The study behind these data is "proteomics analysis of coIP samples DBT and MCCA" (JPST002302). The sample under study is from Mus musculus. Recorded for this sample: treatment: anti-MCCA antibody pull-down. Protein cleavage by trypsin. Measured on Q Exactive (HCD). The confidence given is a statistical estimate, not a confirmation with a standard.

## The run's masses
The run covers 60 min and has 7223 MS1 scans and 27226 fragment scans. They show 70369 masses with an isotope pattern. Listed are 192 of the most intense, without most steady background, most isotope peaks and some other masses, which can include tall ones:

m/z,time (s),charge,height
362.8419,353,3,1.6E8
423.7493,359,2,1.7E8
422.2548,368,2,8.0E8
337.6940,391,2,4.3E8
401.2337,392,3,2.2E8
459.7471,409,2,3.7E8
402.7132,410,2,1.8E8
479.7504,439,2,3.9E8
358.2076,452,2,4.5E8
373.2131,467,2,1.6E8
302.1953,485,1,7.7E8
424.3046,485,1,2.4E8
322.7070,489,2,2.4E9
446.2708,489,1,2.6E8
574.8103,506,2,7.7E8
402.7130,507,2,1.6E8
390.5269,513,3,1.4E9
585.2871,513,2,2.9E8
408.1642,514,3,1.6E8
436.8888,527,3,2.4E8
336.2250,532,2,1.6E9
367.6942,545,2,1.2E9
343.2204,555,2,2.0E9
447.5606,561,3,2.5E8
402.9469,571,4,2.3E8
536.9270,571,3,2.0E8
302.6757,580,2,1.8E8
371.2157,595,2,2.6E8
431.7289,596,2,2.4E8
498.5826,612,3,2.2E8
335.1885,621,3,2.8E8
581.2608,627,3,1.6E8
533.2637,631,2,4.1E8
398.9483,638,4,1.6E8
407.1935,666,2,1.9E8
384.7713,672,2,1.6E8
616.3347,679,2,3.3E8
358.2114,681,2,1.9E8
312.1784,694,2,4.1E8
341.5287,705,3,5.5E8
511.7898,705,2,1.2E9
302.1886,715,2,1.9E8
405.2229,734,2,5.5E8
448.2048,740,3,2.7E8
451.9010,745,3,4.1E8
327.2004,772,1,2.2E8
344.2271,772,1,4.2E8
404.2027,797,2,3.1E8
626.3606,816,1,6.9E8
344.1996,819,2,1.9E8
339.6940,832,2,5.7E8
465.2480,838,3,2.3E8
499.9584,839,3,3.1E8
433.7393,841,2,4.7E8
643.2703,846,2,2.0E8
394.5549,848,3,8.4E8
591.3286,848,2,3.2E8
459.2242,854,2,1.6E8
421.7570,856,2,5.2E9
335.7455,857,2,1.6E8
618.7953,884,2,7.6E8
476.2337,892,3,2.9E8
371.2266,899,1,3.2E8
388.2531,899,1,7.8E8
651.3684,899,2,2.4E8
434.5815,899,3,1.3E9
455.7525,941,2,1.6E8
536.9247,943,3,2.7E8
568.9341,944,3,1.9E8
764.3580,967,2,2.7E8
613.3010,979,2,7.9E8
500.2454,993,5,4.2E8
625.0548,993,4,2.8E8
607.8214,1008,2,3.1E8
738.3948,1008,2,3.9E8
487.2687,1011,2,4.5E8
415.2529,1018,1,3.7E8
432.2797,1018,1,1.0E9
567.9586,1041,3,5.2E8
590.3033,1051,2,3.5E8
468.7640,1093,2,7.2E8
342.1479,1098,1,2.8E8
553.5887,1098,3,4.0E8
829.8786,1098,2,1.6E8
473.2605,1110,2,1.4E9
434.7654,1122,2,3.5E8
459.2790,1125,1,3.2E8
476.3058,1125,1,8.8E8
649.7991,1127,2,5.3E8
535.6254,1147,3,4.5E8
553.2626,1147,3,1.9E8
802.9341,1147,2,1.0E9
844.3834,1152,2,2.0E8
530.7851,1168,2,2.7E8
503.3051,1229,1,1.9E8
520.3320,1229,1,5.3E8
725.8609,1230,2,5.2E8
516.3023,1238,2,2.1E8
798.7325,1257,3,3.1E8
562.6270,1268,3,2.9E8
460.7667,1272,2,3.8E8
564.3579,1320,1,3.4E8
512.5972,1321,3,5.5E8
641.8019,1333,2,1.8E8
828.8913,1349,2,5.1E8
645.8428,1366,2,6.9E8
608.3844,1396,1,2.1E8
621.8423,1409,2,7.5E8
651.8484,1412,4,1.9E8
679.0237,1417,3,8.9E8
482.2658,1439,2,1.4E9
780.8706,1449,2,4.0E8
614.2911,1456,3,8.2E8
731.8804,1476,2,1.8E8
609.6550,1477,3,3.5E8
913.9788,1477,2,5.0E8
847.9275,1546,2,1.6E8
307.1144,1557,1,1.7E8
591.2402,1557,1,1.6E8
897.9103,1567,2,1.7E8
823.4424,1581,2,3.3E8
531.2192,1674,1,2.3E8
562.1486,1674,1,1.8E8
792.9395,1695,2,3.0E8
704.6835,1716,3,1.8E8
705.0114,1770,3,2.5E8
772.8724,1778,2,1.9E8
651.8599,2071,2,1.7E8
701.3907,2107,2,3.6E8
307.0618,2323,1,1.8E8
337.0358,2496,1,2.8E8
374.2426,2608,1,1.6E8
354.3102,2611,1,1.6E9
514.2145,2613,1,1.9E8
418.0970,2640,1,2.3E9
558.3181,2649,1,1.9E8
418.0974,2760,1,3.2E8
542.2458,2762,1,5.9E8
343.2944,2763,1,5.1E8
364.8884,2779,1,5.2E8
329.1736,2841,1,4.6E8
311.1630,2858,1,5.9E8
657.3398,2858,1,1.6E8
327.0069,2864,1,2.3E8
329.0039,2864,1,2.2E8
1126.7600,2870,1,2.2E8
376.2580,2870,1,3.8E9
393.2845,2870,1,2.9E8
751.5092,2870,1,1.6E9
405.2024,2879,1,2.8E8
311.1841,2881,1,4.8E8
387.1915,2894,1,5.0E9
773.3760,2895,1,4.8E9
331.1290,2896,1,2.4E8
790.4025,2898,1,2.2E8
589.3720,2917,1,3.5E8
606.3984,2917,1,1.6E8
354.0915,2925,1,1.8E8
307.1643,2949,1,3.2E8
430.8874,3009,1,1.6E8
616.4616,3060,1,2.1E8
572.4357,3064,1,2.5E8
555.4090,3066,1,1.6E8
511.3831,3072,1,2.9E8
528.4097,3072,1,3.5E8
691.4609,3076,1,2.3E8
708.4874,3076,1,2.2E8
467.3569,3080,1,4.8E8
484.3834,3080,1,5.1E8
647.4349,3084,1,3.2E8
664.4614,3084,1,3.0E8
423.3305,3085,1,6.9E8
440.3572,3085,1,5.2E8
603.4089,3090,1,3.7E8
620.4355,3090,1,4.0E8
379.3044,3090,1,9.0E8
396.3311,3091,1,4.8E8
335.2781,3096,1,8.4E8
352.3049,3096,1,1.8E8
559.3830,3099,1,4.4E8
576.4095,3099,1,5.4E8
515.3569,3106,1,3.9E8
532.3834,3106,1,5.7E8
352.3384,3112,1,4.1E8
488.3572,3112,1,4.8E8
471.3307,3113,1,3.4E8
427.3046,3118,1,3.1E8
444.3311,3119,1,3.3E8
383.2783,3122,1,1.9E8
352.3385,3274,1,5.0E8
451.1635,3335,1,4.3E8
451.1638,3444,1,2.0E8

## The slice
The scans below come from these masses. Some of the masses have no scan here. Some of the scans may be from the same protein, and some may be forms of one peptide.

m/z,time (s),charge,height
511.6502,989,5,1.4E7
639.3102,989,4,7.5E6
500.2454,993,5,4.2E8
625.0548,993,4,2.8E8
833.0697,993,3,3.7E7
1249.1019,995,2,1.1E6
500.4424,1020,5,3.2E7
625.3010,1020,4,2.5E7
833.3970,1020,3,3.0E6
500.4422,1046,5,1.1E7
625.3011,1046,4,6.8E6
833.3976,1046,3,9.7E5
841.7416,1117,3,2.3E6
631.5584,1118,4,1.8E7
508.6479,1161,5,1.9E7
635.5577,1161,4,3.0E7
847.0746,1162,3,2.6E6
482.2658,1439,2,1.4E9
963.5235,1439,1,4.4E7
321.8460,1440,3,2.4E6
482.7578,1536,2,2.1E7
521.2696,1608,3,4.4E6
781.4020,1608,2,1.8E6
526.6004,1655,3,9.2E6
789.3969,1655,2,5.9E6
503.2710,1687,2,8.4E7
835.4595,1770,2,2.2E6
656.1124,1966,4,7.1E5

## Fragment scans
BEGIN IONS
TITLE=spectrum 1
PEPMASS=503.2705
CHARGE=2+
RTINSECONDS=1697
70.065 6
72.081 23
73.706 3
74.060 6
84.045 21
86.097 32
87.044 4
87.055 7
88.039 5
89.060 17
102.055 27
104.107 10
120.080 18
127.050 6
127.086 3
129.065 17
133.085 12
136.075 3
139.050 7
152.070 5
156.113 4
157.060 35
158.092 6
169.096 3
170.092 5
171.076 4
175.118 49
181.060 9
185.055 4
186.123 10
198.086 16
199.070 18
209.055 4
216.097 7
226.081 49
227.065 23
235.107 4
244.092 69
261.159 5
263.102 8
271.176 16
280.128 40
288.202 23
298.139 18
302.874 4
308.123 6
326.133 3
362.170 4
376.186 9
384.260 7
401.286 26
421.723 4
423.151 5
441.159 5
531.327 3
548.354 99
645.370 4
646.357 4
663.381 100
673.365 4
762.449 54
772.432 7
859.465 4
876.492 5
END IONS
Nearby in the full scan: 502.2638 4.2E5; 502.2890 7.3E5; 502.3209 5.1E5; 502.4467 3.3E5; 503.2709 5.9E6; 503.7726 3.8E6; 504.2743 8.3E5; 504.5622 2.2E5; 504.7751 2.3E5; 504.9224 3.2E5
Assigned peaks: 663.381 -> y5; 548.354 -> y4; 244.092 -> b2; 762.449 -> y6; 175.118 -> y1; 226.081 -> b2-H2O; 86.097 -> Imm-L/I; 102.055 -> a1; 401.286 -> y3; 227.065 -> b2-NH3; 288.202 -> y2; 72.081 -> Imm-V; 120.080 -> Imm-F; 271.176 -> y2-NH3; 376.186 -> int DFL; 263.102 -> int DF; 87.055 -> Imm-N; 216.097 -> a2; 384.260 -> y3-NH3; 158.092 -> y1-NH3; 876.492 -> y7; 441.159 -> b4-NH3; 261.159 -> int FL; 88.039 -> Imm-D; 362.170 -> int VDF; 859.465 -> y7-NH3; 645.370 -> y5-H2O; 646.357 -> y5-NH3; 235.107 -> int DF-CO; 531.327 -> y4-NH3; 326.133 -> b3-NH3
Assignment: [Acetyl]-SNVDFLLR
Confidence: 85%
From: Methylcrotonoyl-CoA carboxylase subunit alpha, mitochondrial (Mccc1, Q99MR8)

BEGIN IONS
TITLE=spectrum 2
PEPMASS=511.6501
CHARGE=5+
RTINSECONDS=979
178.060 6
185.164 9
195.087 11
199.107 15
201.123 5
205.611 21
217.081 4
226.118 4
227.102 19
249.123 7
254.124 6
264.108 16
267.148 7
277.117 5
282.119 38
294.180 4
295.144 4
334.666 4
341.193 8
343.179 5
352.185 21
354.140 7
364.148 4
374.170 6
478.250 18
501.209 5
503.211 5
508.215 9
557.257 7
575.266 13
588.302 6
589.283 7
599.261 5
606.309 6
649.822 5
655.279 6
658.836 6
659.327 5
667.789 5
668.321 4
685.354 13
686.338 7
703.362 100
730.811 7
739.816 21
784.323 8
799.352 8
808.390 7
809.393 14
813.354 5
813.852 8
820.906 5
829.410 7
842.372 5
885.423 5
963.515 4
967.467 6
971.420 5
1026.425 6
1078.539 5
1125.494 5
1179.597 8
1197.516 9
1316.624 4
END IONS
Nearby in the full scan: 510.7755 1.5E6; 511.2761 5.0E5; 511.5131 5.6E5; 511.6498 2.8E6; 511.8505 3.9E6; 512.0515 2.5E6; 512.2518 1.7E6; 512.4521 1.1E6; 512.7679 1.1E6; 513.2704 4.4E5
Assigned peaks: 703.362 -> y5; 282.119 -> int SGH; 352.185 -> y5++; 478.250 -> y3; 264.108 -> int SGH-H2O; 341.193 -> y2; 1179.597 -> y9; 589.283 -> y4-NH3; 557.257 -> int PQHH[Carbamidomethyl]; 686.338 -> y5-NH3; 354.140 -> int HTD; 829.410 -> y14++; 967.467 -> y16++; 606.309 -> y4; 374.170 -> int PEF; 588.302 -> y4-H2O; 1078.539 -> y8; 201.123 -> b2; 649.822 -> y10-H2O++; 503.211 -> int PEFE; 820.906 -> y14-NH3++; 501.209 -> int HTDF; 885.423 -> y15-NH3++; 295.144 -> y4-NH3++; 364.148 -> int TDF; 963.515 -> y7
Assignment: LSGHPEFEAGNVHTDFIPQHH[Carbamidomethyl]K
Confidence: 60%
Competing matches: LSGHPEFEAGNVHTDFIPQHHK[Carbamidomethyl] 10%
The peaks do not settle the modification site.
From: Methylcrotonoyl-CoA carboxylase subunit alpha, mitochondrial (Mccc1, Q99MR8), if the peptide is right

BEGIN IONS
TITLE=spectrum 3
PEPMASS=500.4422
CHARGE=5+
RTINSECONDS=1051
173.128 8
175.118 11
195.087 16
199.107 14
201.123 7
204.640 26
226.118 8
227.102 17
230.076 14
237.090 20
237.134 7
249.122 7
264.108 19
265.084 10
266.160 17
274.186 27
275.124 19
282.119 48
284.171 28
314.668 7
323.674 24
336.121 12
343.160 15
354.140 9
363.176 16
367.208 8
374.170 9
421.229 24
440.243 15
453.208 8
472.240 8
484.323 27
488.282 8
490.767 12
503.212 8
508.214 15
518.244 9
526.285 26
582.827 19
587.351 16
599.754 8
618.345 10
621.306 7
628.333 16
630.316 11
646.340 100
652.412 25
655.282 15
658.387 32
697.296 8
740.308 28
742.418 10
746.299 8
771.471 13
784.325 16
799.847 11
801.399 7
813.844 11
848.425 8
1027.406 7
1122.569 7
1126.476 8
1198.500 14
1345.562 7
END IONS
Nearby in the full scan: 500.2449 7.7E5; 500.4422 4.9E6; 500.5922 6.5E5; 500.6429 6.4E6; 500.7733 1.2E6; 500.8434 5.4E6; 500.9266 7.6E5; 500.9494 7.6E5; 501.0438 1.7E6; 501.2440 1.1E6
Assigned peaks: 646.340 -> y5; 282.119 -> int SGH; 284.171 -> y2; 421.229 -> y3; 323.674 -> y5++; 264.108 -> int SGH-H2O; 266.160 -> y2-H2O; 363.176 -> int PQH; 343.160 -> int AGN[Deamidated]V; 630.316 -> y10++; 354.140 -> int HTD; 374.170 -> int PEF; 173.128 -> a2; 503.212 -> int PEFE; 453.208 -> int N[Deamidated]VHT; 801.399 -> y14++; 201.123 -> b2; 1122.569 -> y9
Assignment: LSGHPEFEAGN[Deamidated]VHTDFIPQHHK
Confidence: 85%
From: Methylcrotonoyl-CoA carboxylase subunit alpha, mitochondrial (Mccc1, Q99MR8)

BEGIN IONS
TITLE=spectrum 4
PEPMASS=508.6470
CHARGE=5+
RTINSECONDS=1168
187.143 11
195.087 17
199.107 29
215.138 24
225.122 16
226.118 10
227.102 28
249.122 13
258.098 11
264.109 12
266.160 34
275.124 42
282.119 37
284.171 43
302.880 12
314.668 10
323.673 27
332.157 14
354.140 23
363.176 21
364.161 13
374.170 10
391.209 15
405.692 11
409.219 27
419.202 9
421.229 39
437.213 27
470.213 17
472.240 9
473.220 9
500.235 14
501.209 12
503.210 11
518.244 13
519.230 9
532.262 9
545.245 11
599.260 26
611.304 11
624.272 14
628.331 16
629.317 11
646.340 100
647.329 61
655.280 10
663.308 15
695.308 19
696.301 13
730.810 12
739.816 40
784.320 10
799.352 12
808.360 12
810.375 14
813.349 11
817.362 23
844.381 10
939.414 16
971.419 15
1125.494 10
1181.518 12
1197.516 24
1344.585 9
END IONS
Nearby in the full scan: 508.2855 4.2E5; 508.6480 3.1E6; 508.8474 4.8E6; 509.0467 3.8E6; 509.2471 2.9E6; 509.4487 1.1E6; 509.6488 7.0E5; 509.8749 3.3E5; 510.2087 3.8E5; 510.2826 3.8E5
Assigned peaks: 646.340 -> y5; 284.171 -> y2; 421.229 -> y3; 282.119 -> int SGH; 266.160 -> y2-H2O; 437.213 -> b4; 323.673 -> y5++; 409.219 -> a4; 215.138 -> a2; 817.362 -> b15++; 354.140 -> int HTD; 363.176 -> int PQH; 470.213 -> b8++; 225.122 -> b2-H2O; 939.414 -> b8; 663.308 -> b6; 500.235 -> int PQHH; 332.157 -> b6++; 810.375 -> b7; 364.161 -> int HPE; 264.109 -> int SGH-H2O; 501.209 -> int HTDF; 1181.518 -> b11; 808.360 -> b15-H2O++; 629.317 -> y5-NH3; 405.692 -> b7++; 545.245 -> b15+++; 503.210 -> int PEFE; 374.170 -> int PEF; 419.202 -> b4-H2O; 473.220 -> b13+++; 532.262 -> y4-NH3
Assignment: [Acetyl]-LSGHPEFEAGNVHTDFIPQHHK
Confidence: 40%
From: Methylcrotonoyl-CoA carboxylase subunit alpha, mitochondrial (Mccc1, Q99MR8), if the peptide is right

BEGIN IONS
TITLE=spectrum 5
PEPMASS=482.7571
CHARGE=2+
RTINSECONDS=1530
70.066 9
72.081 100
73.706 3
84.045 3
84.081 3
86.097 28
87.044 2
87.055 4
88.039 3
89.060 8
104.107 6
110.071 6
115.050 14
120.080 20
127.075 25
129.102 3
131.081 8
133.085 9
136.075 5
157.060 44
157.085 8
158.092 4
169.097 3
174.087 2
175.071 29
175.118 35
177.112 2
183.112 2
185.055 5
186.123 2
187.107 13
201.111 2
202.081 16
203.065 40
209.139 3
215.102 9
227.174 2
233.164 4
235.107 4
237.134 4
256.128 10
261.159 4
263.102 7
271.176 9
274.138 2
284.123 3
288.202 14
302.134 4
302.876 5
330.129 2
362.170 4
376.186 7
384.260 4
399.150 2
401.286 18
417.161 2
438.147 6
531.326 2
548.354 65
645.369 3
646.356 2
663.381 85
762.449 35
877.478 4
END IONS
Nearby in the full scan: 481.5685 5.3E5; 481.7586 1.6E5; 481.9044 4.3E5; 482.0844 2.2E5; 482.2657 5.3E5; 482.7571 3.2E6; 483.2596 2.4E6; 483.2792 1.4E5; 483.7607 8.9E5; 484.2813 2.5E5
Against scan 1, the neutral mass is about 41.03 Da lighter. The peaks in common include scan 1's y1, y2, y3, y4, y5 and y6. Moved by the same mass: that scan's b2 to 203.065.
Assigned peaks: 72.081 -> Imm-V; 663.381 -> y5; 548.354 -> y4; 203.065 -> b2; 175.118 -> y1; 762.449 -> y6; 175.071 -> a2; 86.097 -> Imm-L/I; 120.080 -> Imm-F; 401.286 -> y3; 288.202 -> y2; 187.107 -> int N[Deamidated]V-CO; 215.102 -> int N[Deamidated]V; 271.176 -> y2-NH3; 263.102 -> int DF; 376.186 -> int DFL; 185.055 -> b2-H2O; 158.092 -> y1-NH3; 877.478 -> y7; 261.159 -> int FL; 233.164 -> int FL-CO; 384.260 -> y3-NH3; 362.170 -> int VDF; 235.107 -> int DF-CO; 302.134 -> b3; 284.123 -> b3-H2O; 645.369 -> y5-H2O; 88.039 -> Imm-D; 399.150 -> b4-H2O; 531.326 -> y4-NH3; 274.138 -> a3; 646.356 -> y5-NH3; 227.174 -> int LL; 417.161 -> b4; 330.129 -> int N[Deamidated]VD
Assignment: SN[Deamidated]VDFLLR
Confidence: 99%
From: Methylcrotonoyl-CoA carboxylase subunit alpha, mitochondrial (Mccc1, Q99MR8)

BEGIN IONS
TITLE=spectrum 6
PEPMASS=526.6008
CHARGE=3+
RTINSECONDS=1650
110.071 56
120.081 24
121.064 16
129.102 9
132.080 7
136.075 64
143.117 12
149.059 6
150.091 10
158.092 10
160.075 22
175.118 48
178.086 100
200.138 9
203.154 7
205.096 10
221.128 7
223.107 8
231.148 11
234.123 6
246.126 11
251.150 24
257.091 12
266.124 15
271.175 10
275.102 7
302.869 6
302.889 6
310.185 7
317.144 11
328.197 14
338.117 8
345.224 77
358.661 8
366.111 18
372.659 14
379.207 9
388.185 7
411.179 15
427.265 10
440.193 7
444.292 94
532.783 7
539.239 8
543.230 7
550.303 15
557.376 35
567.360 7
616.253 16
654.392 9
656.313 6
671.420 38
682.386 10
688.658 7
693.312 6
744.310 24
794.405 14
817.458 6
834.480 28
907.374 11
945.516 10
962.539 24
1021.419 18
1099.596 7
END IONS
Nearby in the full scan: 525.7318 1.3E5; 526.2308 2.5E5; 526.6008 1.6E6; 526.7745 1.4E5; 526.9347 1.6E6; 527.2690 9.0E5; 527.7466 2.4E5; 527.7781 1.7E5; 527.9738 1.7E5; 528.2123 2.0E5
Assigned peaks: 178.086 -> a1; 444.292 -> y4; 345.224 -> y3; 136.075 -> Imm-Y; 110.071 -> Imm-H; 175.118 -> y1; 671.420 -> y6; 557.376 -> y5; 834.480 -> y7; 744.310 -> b5; 962.539 -> y8; 251.150 -> int LH; 1021.419 -> b7; 366.111 -> b2; 616.253 -> b4; 550.303 -> y9++; 411.179 -> int C[Carbamidomethyl]LH; 266.124 -> int HQ; 328.197 -> y3-NH3; 372.659 -> b5++; 907.374 -> b6; 945.516 -> y8-NH3; 158.092 -> y1-NH3; 271.175 -> y2-NH3; 427.265 -> y4-NH3; 379.207 -> int LHQ; 654.392 -> y6-NH3; 539.239 -> int C[Carbamidomethyl]LHQ; 338.117 -> a2; 543.230 -> int HQYN; 1099.596 -> y9; 817.458 -> y7-NH3
Assignment: [Acetyl]-YC[Carbamidomethyl]LHQYNIVGLR
Confidence: 85%
From: Methylcrotonoyl-CoA carboxylase subunit alpha, mitochondrial (Mccc1, Q99MR8)

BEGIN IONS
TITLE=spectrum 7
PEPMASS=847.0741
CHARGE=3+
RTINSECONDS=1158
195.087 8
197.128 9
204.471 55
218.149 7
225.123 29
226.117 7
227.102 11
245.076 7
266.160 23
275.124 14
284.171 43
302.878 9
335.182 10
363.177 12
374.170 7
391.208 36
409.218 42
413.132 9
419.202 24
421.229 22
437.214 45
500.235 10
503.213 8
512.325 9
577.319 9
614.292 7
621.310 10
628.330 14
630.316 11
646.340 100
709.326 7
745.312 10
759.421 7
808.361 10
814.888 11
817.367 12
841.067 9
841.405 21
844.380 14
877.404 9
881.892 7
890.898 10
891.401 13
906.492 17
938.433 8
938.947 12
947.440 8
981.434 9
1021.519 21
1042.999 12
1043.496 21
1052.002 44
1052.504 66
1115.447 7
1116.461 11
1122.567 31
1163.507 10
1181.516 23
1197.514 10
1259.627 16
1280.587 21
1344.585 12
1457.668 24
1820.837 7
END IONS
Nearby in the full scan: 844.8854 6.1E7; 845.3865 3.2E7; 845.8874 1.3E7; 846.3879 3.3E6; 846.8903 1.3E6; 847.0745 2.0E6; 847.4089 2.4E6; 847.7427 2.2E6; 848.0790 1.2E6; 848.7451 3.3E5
Relative to scan 3, the neutral mass is about 41.03 Da heavier. Recurring here: that scan's y2, y3, y5, y9 and y10++.
Assigned peaks: 646.340 -> y5; 1052.504 -> y18++ M+1; 437.214 -> b4; 1052.002 -> y18++; 284.171 -> y2; 409.218 -> a4; 1122.567 -> y9; 225.123 -> b2-H2O; 419.202 -> b4-H2O; 266.160 -> y2-H2O; 1181.516 -> b11; 421.229 -> y3; 841.405 -> precursor-NH3+++; 1043.496 -> y18-NH3++; 1280.587 -> b12; 1021.519 -> y8; 906.492 -> y7; 1259.627 -> y10; 275.124 -> int HH; 891.401 -> b16++ M+1; 938.947 -> y16++; 817.367 -> b15++; 363.177 -> int PQH; 1042.999 -> y18-H2O++; 227.102 -> int PE; 630.316 -> y10++; 621.310 -> y10-H2O++; 890.898 -> b16++; 1163.507 -> b11-H2O; 808.361 -> b15-H2O++; 500.235 -> int PQHH; 841.067 -> precursor-H2O+++; 503.213 -> int PEFE; 195.087 -> int GH; 947.440 -> b17++; 938.433 -> b17-H2O++; 226.117 -> int PQ; 881.892 -> b16-H2O++; 374.170 -> int PEF; 709.326 -> b13++; 759.421 -> y6
Assignment: [Acetyl]-LSGHPEFEAGNVHTDFIPQHHK
Confidence: 85%
From: Methylcrotonoyl-CoA carboxylase subunit alpha, mitochondrial (Mccc1, Q99MR8)

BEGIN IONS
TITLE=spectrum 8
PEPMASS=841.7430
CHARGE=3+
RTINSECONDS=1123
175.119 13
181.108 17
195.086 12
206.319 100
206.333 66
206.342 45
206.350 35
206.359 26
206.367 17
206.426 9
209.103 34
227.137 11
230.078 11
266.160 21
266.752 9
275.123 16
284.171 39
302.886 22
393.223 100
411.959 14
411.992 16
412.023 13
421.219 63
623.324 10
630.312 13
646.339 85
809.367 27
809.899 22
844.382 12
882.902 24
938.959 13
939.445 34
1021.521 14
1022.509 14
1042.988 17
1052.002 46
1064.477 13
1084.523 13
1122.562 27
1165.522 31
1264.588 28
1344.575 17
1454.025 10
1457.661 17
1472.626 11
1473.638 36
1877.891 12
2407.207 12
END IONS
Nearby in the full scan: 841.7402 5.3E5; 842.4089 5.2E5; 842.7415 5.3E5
Relative to scan 7, the neutral mass is about 15.99 Da lighter. The peaks in common include that scan's y2, y5, y8, y9, y10++ and y16++. Shifted by that mass, divided by the ion's charge: scan 7's b4 to 421.219, b11 to 1165.522, b12 to 1264.588, b15++ to 809.367, b16++ to 882.902.
Assigned peaks: 393.223 -> a4; 646.339 -> y5; 421.219 -> b4; 1052.002 -> b19++; 284.171 -> y2; 939.445 -> b17++; 1165.522 -> b11; 1264.588 -> b12; 1122.562 -> y9; 809.367 -> b15++; 882.902 -> b16++; 266.160 -> y2-H2O; 1042.988 -> b19-H2O++; 1021.521 -> y8; 938.959 -> y16++; 630.312 -> y10++; 1877.891 -> b17; 227.137 -> b2
Assignment: [Delta:H(2)C(2)]-LSGHPEFEAGNVHTDFIPQHHK
Confidence: 80%
From: Methylcrotonoyl-CoA carboxylase subunit alpha, mitochondrial (Mccc1, Q99MR8), if the peptide is right

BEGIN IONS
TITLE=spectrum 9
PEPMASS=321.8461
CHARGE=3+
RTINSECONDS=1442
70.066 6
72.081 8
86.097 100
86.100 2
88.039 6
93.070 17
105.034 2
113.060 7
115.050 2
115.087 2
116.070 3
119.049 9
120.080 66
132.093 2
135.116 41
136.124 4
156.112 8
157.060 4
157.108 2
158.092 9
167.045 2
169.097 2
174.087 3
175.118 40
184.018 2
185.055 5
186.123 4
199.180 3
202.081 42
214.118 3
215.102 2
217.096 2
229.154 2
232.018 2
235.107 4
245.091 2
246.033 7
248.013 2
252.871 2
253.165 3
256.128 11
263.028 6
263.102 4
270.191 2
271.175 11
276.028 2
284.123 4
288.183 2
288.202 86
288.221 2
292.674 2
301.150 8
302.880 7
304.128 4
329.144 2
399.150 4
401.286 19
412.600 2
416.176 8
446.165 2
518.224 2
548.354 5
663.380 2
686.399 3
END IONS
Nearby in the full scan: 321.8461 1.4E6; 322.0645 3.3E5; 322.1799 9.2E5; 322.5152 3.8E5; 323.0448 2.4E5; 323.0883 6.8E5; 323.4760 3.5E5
Against scan 5, this peptide measures about 0.98 Da lighter. Shared peaks include scan 5's y1, y2, y3, y4 and y5. Shifted by that mass: scan 5's b2 to 202.081, b3 to 301.150, b4 to 416.176.
Assigned peaks: 86.097 -> Imm-L/I; 288.202 -> y2; 120.080 -> Imm-F; 202.081 -> b2; 175.118 -> y1; 401.286 -> y3; 271.175 -> y2-NH3; 158.092 -> y1-NH3; 72.081 -> Imm-V; 301.150 -> b3; 416.176 -> b4; 88.039 -> Imm-D; 185.055 -> b2-NH3; 548.354 -> y4; 186.123 -> int NV-CO; 235.107 -> int DF-CO; 284.123 -> b3-NH3; 399.150 -> b4-NH3; 263.102 -> int DF; 214.118 -> int NV; 174.087 -> a2; 157.108 -> y1-H2O; 215.102 -> int VD; 329.144 -> int NVD; 270.191 -> y2-H2O; 663.380 -> y5
Assignment: SNVDFLLR
Confidence: 99%
From: Methylcrotonoyl-CoA carboxylase subunit alpha, mitochondrial (Mccc1, Q99MR8)

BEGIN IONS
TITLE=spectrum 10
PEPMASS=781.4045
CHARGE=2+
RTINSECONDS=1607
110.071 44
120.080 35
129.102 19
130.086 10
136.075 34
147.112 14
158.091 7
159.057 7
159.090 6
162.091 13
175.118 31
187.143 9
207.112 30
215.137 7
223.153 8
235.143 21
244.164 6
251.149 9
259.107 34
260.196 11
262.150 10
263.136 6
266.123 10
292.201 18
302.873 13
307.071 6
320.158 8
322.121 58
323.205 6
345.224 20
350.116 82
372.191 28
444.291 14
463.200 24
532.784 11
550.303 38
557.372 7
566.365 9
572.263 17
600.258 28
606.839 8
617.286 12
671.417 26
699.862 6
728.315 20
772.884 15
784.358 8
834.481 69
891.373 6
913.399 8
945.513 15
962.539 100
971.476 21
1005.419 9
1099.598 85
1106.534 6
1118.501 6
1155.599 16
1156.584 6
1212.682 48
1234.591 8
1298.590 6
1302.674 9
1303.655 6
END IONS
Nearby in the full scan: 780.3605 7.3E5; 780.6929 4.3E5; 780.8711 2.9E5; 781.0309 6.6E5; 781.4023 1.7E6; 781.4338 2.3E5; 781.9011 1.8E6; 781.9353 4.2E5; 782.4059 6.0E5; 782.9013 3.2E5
Compared with scan 6, the neutral mass is about 15.99 Da lighter. Recurring here: that scan's y3, y4, y5, y6, y7, y8, y9 and y9++. Shifted by that mass: scan 6's b2 to 350.116, b4 to 600.258, b5 to 728.315, b6 to 891.373, b7 to 1005.419.
Assigned peaks: 962.539 -> y8; 1099.598 -> y9; 350.116 -> b2; 834.481 -> y7; 322.121 -> a2; 1212.682 -> y10; 110.071 -> Imm-H; 550.303 -> y9++; 136.075 -> Imm-Y; 175.118 -> y1; 600.258 -> b4; 671.417 -> y6; 463.200 -> b3; 345.224 -> y3; 728.315 -> b5; 572.263 -> a4; 772.884 -> precursor-NH3++; 945.513 -> y8-NH3; 444.291 -> y4; 162.091 -> a1; 266.123 -> int HQ; 251.149 -> int LH; 1005.419 -> b7; 223.153 -> int LH-CO; 606.839 -> y10++; 557.372 -> y5; 158.091 -> y1-NH3; 1118.501 -> b8; 891.373 -> b6
Assignment: [Delta:H(2)C(2)]-YC[Carbamidomethyl]LHQYNIVGLR
Confidence: 85%
From: Methylcrotonoyl-CoA carboxylase subunit alpha, mitochondrial (Mccc1, Q99MR8)

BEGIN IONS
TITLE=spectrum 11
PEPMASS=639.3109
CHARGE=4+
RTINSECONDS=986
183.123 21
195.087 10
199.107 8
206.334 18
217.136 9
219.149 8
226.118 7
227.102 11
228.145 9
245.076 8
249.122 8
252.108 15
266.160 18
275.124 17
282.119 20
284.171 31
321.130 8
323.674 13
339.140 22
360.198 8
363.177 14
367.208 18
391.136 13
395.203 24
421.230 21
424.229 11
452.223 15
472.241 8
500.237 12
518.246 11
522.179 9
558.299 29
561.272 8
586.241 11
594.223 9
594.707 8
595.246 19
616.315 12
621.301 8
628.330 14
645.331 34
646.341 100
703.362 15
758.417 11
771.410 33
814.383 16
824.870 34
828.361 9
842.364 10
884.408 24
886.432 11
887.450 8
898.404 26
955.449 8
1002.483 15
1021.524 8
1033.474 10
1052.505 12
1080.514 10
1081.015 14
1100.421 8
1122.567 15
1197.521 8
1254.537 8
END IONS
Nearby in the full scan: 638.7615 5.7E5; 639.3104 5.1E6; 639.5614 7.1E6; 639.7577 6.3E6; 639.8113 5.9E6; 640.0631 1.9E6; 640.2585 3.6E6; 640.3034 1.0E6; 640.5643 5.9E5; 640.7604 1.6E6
Assigned peaks: 646.341 -> y5; 824.870 -> b15++; 284.171 -> y2; 898.404 -> b16++; 395.203 -> b4; 421.230 -> y3; 282.119 -> int SGH; 266.160 -> y2-H2O; 367.208 -> a4; 814.383 -> y21+++; 1122.567 -> y9; 363.177 -> int PQH; 1081.015 -> y18++ M+1; 323.674 -> y5++; 500.237 -> int PQHH; 1080.514 -> y18++; 1021.524 -> y8; 621.301 -> b6
Assignment: LSGHPEFEAGNVH[Carbamidomethyl]TDFIPQHHK
Confidence: 35%
From: Methylcrotonoyl-CoA carboxylase subunit alpha, mitochondrial (Mccc1, Q99MR8), if the peptide is right

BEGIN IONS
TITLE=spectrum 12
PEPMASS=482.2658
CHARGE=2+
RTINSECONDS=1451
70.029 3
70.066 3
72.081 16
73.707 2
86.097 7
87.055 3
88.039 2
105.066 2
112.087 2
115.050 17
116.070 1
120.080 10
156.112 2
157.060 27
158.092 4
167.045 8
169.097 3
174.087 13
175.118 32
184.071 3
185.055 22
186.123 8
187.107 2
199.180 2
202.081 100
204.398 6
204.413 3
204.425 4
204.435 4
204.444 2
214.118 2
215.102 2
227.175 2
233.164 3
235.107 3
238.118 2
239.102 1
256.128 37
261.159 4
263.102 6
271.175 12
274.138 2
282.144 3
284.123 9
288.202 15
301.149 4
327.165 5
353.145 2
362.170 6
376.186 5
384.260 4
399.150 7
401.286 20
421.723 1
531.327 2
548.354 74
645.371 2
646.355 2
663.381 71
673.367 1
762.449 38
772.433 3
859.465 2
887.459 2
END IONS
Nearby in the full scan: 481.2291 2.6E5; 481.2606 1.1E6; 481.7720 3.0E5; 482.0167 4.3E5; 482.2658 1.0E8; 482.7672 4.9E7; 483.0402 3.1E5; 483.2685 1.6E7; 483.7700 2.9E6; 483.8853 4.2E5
Same neutral mass as scan 9, at another charge and at about the same time. The peaks in common include that scan's b2, b3, y1, y2, y3, y4 and y5.
Assigned peaks: 202.081 -> b2; 548.354 -> y4; 663.381 -> y5; 762.449 -> y6; 175.118 -> y1; 185.055 -> b2-NH3; 401.286 -> y3; 72.081 -> Imm-V; 288.202 -> y2; 174.087 -> a2; 271.175 -> y2-NH3; 120.080 -> Imm-F; 284.123 -> b3-NH3; 186.123 -> int NV-CO; 399.150 -> b4-NH3; 86.097 -> Imm-L/I; 263.102 -> int DF; 362.170 -> int VDF; 376.186 -> int DFL; 158.092 -> y1-NH3; 301.149 -> b3; 384.260 -> y3-NH3; 261.159 -> int FL; 87.055 -> Imm-N; 233.164 -> int FL-CO; 184.071 -> b2-H2O; 235.107 -> int DF-CO; 645.371 -> y5-H2O; 215.102 -> int VD; 646.355 -> y5-NH3; 88.039 -> Imm-D; 531.327 -> y4-NH3; 214.118 -> int NV; 199.180 -> int LL-CO; 187.107 -> int VD-CO; 859.465 -> y7-NH3; 227.175 -> int LL; 112.087 -> Imm-R-NH3
Assignment: SNVDFLLR
Confidence: 99%
From: Methylcrotonoyl-CoA carboxylase subunit alpha, mitochondrial (Mccc1, Q99MR8)

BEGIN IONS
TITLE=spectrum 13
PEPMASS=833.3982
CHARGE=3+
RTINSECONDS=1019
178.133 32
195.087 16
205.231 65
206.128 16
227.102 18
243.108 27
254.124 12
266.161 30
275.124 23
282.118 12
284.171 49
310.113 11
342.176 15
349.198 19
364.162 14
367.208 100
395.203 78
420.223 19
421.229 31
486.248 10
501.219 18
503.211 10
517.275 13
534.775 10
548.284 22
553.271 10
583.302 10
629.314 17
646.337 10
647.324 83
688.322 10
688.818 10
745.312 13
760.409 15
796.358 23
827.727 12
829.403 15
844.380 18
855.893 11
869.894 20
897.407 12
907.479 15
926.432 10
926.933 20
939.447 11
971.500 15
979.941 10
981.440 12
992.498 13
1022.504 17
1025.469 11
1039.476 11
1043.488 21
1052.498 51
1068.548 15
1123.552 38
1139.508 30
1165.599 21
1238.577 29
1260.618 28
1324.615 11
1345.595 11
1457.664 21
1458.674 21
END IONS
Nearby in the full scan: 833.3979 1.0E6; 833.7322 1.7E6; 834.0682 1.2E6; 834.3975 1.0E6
Assigned peaks: 367.208 -> a4; 647.324 -> y5; 395.203 -> b4; 1052.498 -> y18++; 284.171 -> y2; 1123.552 -> y9; 421.229 -> y3; 266.161 -> y2-H2O; 1139.508 -> b11; 1238.577 -> b12; 1260.618 -> y10; 243.108 -> int AGN; 275.124 -> int HH; 796.358 -> b15++; 1458.674 -> b14-H2O; 1043.488 -> y18-H2O++; 926.933 -> b17++ M+1; 869.894 -> b16++; 227.102 -> int PE; 501.219 -> int PQ[Deamidated]HH; 1022.504 -> y8; 195.087 -> int GH; 342.176 -> int AGNV; 907.479 -> y7; 760.409 -> y6; 364.162 -> int HPE; 897.407 -> b8; 827.727 -> precursor-NH3+++; 282.118 -> int SGH; 1025.469 -> b10; 939.447 -> y16++; 1039.476 -> b19++; 688.818 -> b13++ M+1; 688.322 -> b13++; 503.211 -> int PEFE; 553.271 -> y9-H2O++; 926.432 -> b17++
Assignment: LSGHPEFEAGNVHTDFIPQ[Deamidated]HHK
Confidence: 98%
From: Methylcrotonoyl-CoA carboxylase subunit alpha, mitochondrial (Mccc1, Q99MR8)

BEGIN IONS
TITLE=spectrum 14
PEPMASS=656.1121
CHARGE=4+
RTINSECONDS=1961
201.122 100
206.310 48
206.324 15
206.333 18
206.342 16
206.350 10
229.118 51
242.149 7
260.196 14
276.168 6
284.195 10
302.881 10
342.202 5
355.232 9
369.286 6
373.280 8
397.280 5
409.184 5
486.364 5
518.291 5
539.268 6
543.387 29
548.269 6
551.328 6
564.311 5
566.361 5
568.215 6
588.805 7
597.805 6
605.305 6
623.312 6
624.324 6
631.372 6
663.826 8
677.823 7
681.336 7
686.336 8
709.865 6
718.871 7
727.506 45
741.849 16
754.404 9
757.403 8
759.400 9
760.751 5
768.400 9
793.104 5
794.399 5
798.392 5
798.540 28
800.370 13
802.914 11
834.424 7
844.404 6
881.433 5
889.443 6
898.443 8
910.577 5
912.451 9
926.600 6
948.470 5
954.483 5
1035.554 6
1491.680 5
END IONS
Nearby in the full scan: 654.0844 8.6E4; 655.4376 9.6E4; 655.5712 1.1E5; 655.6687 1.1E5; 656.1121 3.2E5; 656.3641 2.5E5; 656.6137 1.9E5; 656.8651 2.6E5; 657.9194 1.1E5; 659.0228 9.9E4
Assigned peaks: 201.122 -> a2; 229.118 -> b2; 727.506 -> y7; 543.387 -> y5; 798.540 -> y8; 260.196 -> y2; 284.195 -> int LGL; 355.232 -> int ALGL; 912.451 -> b16++; 759.400 -> b14-H2O++; 768.400 -> b14++; 373.280 -> y3; 242.149 -> int ALG; 718.871 -> b13++; 1035.554 -> b10; 623.312 -> int PSHSTI; 926.600 -> y9; 709.865 -> b13-H2O++; 409.184 -> int PSHS; 342.202 -> b3; 760.751 -> y21+++; 397.280 -> int LGLI; 486.364 -> y4
Assignment: DLLPSHSTIAK[Carbamidomethyl]ESVC[Carbamidomethyl]QAALGLILK
Confidence: 60%
Competing matches: DLLPSH[Carbamidomethyl]STIAKESVC[Carbamidomethyl]QAALGLILK 10%
The peaks do not settle the modification site.
From: Methylcrotonoyl-CoA carboxylase subunit alpha, mitochondrial (Mccc1, Q99MR8), if the peptide is right

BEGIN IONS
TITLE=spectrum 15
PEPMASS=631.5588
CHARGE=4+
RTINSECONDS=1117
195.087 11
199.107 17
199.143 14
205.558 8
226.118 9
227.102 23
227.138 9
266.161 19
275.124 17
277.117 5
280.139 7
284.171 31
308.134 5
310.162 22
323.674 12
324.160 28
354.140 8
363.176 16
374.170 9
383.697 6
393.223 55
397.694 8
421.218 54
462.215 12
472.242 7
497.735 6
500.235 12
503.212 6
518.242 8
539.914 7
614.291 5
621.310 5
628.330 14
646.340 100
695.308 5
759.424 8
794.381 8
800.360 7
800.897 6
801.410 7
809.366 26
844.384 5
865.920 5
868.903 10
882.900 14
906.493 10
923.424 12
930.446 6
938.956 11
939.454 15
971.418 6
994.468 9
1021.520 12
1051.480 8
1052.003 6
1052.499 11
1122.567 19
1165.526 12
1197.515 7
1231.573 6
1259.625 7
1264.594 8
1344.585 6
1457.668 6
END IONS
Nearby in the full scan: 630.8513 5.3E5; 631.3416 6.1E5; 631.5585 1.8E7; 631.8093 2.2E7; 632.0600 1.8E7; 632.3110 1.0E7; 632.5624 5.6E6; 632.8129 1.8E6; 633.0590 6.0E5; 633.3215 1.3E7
Relative to scan 7, the neutral mass is about 15.99 Da lighter. Recurring here: that scan's y2, y5, y6, y7, y8, y9, y10 and y16++. Moved by the same mass, divided by the ion's charge: scan 7's b4 to 421.218, b11 to 1165.526, b12 to 1264.594, b15++ to 809.366, b16++ to 882.900.
Assigned peaks: 646.340 -> y5; 393.223 -> a4; 421.218 -> b4; 284.171 -> y2; 324.160 -> b6++; 809.366 -> b15++; 227.102 -> int PE; 266.161 -> y2-H2O; 1122.567 -> y9; 199.107 -> int PE-CO; 275.124 -> int HH; 363.176 -> int PQH; 939.454 -> y16++ M+1; 882.900 -> b16++; 199.143 -> a2; 1165.526 -> b11; 462.215 -> b8++; 1021.520 -> y8; 923.424 -> b8; 500.235 -> int PQHH; 323.674 -> y5++; 1052.499 -> b19++ M+1; 195.087 -> int GH; 938.956 -> y16++; 906.493 -> y7; 227.138 -> b2; 374.170 -> int PEF; 994.468 -> b9; 226.118 -> int PQ; 397.694 -> b7++; 759.424 -> y6; 1051.480 -> b10; 354.140 -> int HTD; 1264.594 -> b12; 794.381 -> b7; 800.360 -> b15-H2O++; 539.914 -> b15+++; 1259.625 -> y10; 1052.003 -> b19++; 497.735 -> b9++; 800.897 -> y14++; 503.212 -> int PEFE; 277.117 -> int EF; 621.310 -> y10-H2O++
Assignment: [Delta:H(2)C(2)]-LSGHPEFEAGNVHTDFIPQHHK
Confidence: 75%
From: Methylcrotonoyl-CoA carboxylase subunit alpha, mitochondrial (Mccc1, Q99MR8), if the peptide is right

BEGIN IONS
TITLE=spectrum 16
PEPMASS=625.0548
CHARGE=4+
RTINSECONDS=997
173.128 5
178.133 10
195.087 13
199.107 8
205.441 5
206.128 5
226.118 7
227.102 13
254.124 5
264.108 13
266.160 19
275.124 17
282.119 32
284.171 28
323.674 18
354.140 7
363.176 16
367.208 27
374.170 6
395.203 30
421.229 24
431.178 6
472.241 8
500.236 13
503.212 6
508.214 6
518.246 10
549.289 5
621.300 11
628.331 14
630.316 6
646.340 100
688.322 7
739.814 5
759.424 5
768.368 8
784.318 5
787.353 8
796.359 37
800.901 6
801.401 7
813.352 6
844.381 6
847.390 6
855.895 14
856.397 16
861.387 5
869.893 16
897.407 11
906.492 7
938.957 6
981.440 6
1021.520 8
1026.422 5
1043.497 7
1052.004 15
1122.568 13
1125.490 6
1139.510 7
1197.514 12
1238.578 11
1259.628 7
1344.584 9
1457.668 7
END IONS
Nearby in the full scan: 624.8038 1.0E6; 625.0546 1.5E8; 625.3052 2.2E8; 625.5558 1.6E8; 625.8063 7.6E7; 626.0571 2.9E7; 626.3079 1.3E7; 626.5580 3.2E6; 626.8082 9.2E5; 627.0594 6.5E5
Against scan 13, the neutral mass is about 0.98 Da lighter. The peaks in common include scan 13's b8, b11, b12, b13++, b15++, b16++, y2 and y3. Moved by the same mass: that scan's y5 to 646.340, y6 to 759.424, y7 to 906.492, y8 to 1021.520, y9 to 1122.568.
Assigned peaks: 646.340 -> y5; 796.359 -> b15++; 282.119 -> int SGH; 395.203 -> b4; 284.171 -> y2; 367.208 -> a4; 421.229 -> y3; 266.160 -> y2-H2O; 323.674 -> y5++; 275.124 -> int HH; 363.176 -> int PQH; 869.893 -> b16++; 1052.004 -> y18++; 500.236 -> int PQHH; 1122.568 -> y9; 264.108 -> int SGH-H2O; 195.087 -> int GH; 227.102 -> int PE; 897.407 -> b8; 621.300 -> b6; 1238.578 -> b12; 787.353 -> b15-H2O++; 768.368 -> b7; 199.107 -> int PE-CO; 1021.520 -> y8; 906.492 -> y7; 1259.628 -> y10; 354.140 -> int HTD; 688.322 -> b13++; 226.118 -> int PQ; 1139.510 -> b11; 801.401 -> y14++ M+1; 1043.497 -> y18-NH3++; 630.316 -> y10++; 800.901 -> y14++; 503.212 -> int PEFE; 938.957 -> y16++; 374.170 -> int PEF; 759.424 -> y6; 173.128 -> a2; 549.289 -> y4; 861.387 -> b16-NH3++
Assignment: LSGHPEFEAGNVHTDFIPQHHK
Confidence: 99%
From: Methylcrotonoyl-CoA carboxylase subunit alpha, mitochondrial (Mccc1, Q99MR8)

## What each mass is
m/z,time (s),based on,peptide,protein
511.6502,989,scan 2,LSGHPEFEAGNVHTDFIPQHH[Carbamidomethyl]K (uncertain),"Mccc1, if the peptide is right"
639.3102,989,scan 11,LSGHPEFEAGNVH[Carbamidomethyl]TDFIPQHHK (only a guess),"Mccc1, if the peptide is right"
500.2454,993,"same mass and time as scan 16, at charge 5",LSGHPEFEAGNVHTDFIPQHHK,Mccc1
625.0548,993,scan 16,LSGHPEFEAGNVHTDFIPQHHK,Mccc1
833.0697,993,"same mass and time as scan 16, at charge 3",LSGHPEFEAGNVHTDFIPQHHK,Mccc1
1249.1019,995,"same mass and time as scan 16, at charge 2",LSGHPEFEAGNVHTDFIPQHHK,Mccc1
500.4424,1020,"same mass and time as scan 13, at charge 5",LSGHPEFEAGNVHTDFIPQ[Deamidated]HHK,Mccc1
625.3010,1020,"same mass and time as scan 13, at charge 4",LSGHPEFEAGNVHTDFIPQ[Deamidated]HHK,Mccc1
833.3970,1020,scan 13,LSGHPEFEAGNVHTDFIPQ[Deamidated]HHK,Mccc1
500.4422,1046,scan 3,LSGHPEFEAGN[Deamidated]VHTDFIPQHHK,Mccc1
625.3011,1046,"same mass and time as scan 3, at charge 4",LSGHPEFEAGN[Deamidated]VHTDFIPQHHK,Mccc1
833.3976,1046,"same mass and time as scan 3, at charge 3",LSGHPEFEAGN[Deamidated]VHTDFIPQHHK,Mccc1
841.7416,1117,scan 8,[Delta:H(2)C(2)]-LSGHPEFEAGNVHTDFIPQHHK (uncertain),"Mccc1, if the peptide is right"
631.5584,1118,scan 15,[Delta:H(2)C(2)]-LSGHPEFEAGNVHTDFIPQHHK (uncertain),"Mccc1, if the peptide is right"
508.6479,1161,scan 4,[Acetyl]-LSGHPEFEAGNVHTDFIPQHHK (only a guess),"Mccc1, if the peptide is right"
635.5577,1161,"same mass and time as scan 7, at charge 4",[Acetyl]-LSGHPEFEAGNVHTDFIPQHHK,Mccc1
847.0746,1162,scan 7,[Acetyl]-LSGHPEFEAGNVHTDFIPQHHK,Mccc1
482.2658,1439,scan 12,SNVDFLLR,Mccc1
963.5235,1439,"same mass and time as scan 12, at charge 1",SNVDFLLR,Mccc1
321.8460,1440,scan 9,SNVDFLLR,Mccc1
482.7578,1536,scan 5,SN[Deamidated]VDFLLR,Mccc1
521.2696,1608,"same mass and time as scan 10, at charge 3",[Delta:H(2)C(2)]-YC[Carbamidomethyl]LHQYNIVGLR,Mccc1
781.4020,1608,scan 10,[Delta:H(2)C(2)]-YC[Carbamidomethyl]LHQYNIVGLR,Mccc1
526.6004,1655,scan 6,[Acetyl]-YC[Carbamidomethyl]LHQYNIVGLR,Mccc1
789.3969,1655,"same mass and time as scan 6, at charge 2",[Acetyl]-YC[Carbamidomethyl]LHQYNIVGLR,Mccc1
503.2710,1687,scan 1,[Acetyl]-SNVDFLLR,Mccc1
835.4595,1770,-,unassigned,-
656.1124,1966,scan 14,DLLPSHSTIAK[Carbamidomethyl]ESVC[Carbamidomethyl]QAALGLILK (uncertain),"Mccc1, if the peptide is right"

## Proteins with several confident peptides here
- Scans 1, 3, 5, 6, 7, 9, 10, 12, 13 and 16: 3 peptides of Methylcrotonoyl-CoA carboxylase subunit alpha, mitochondrial (Mccc1, Q99MR8). These scans cover residues 449-490 of its 717 residues. Scans 2, 4, 8, 11, 14 and 15 may belong here too.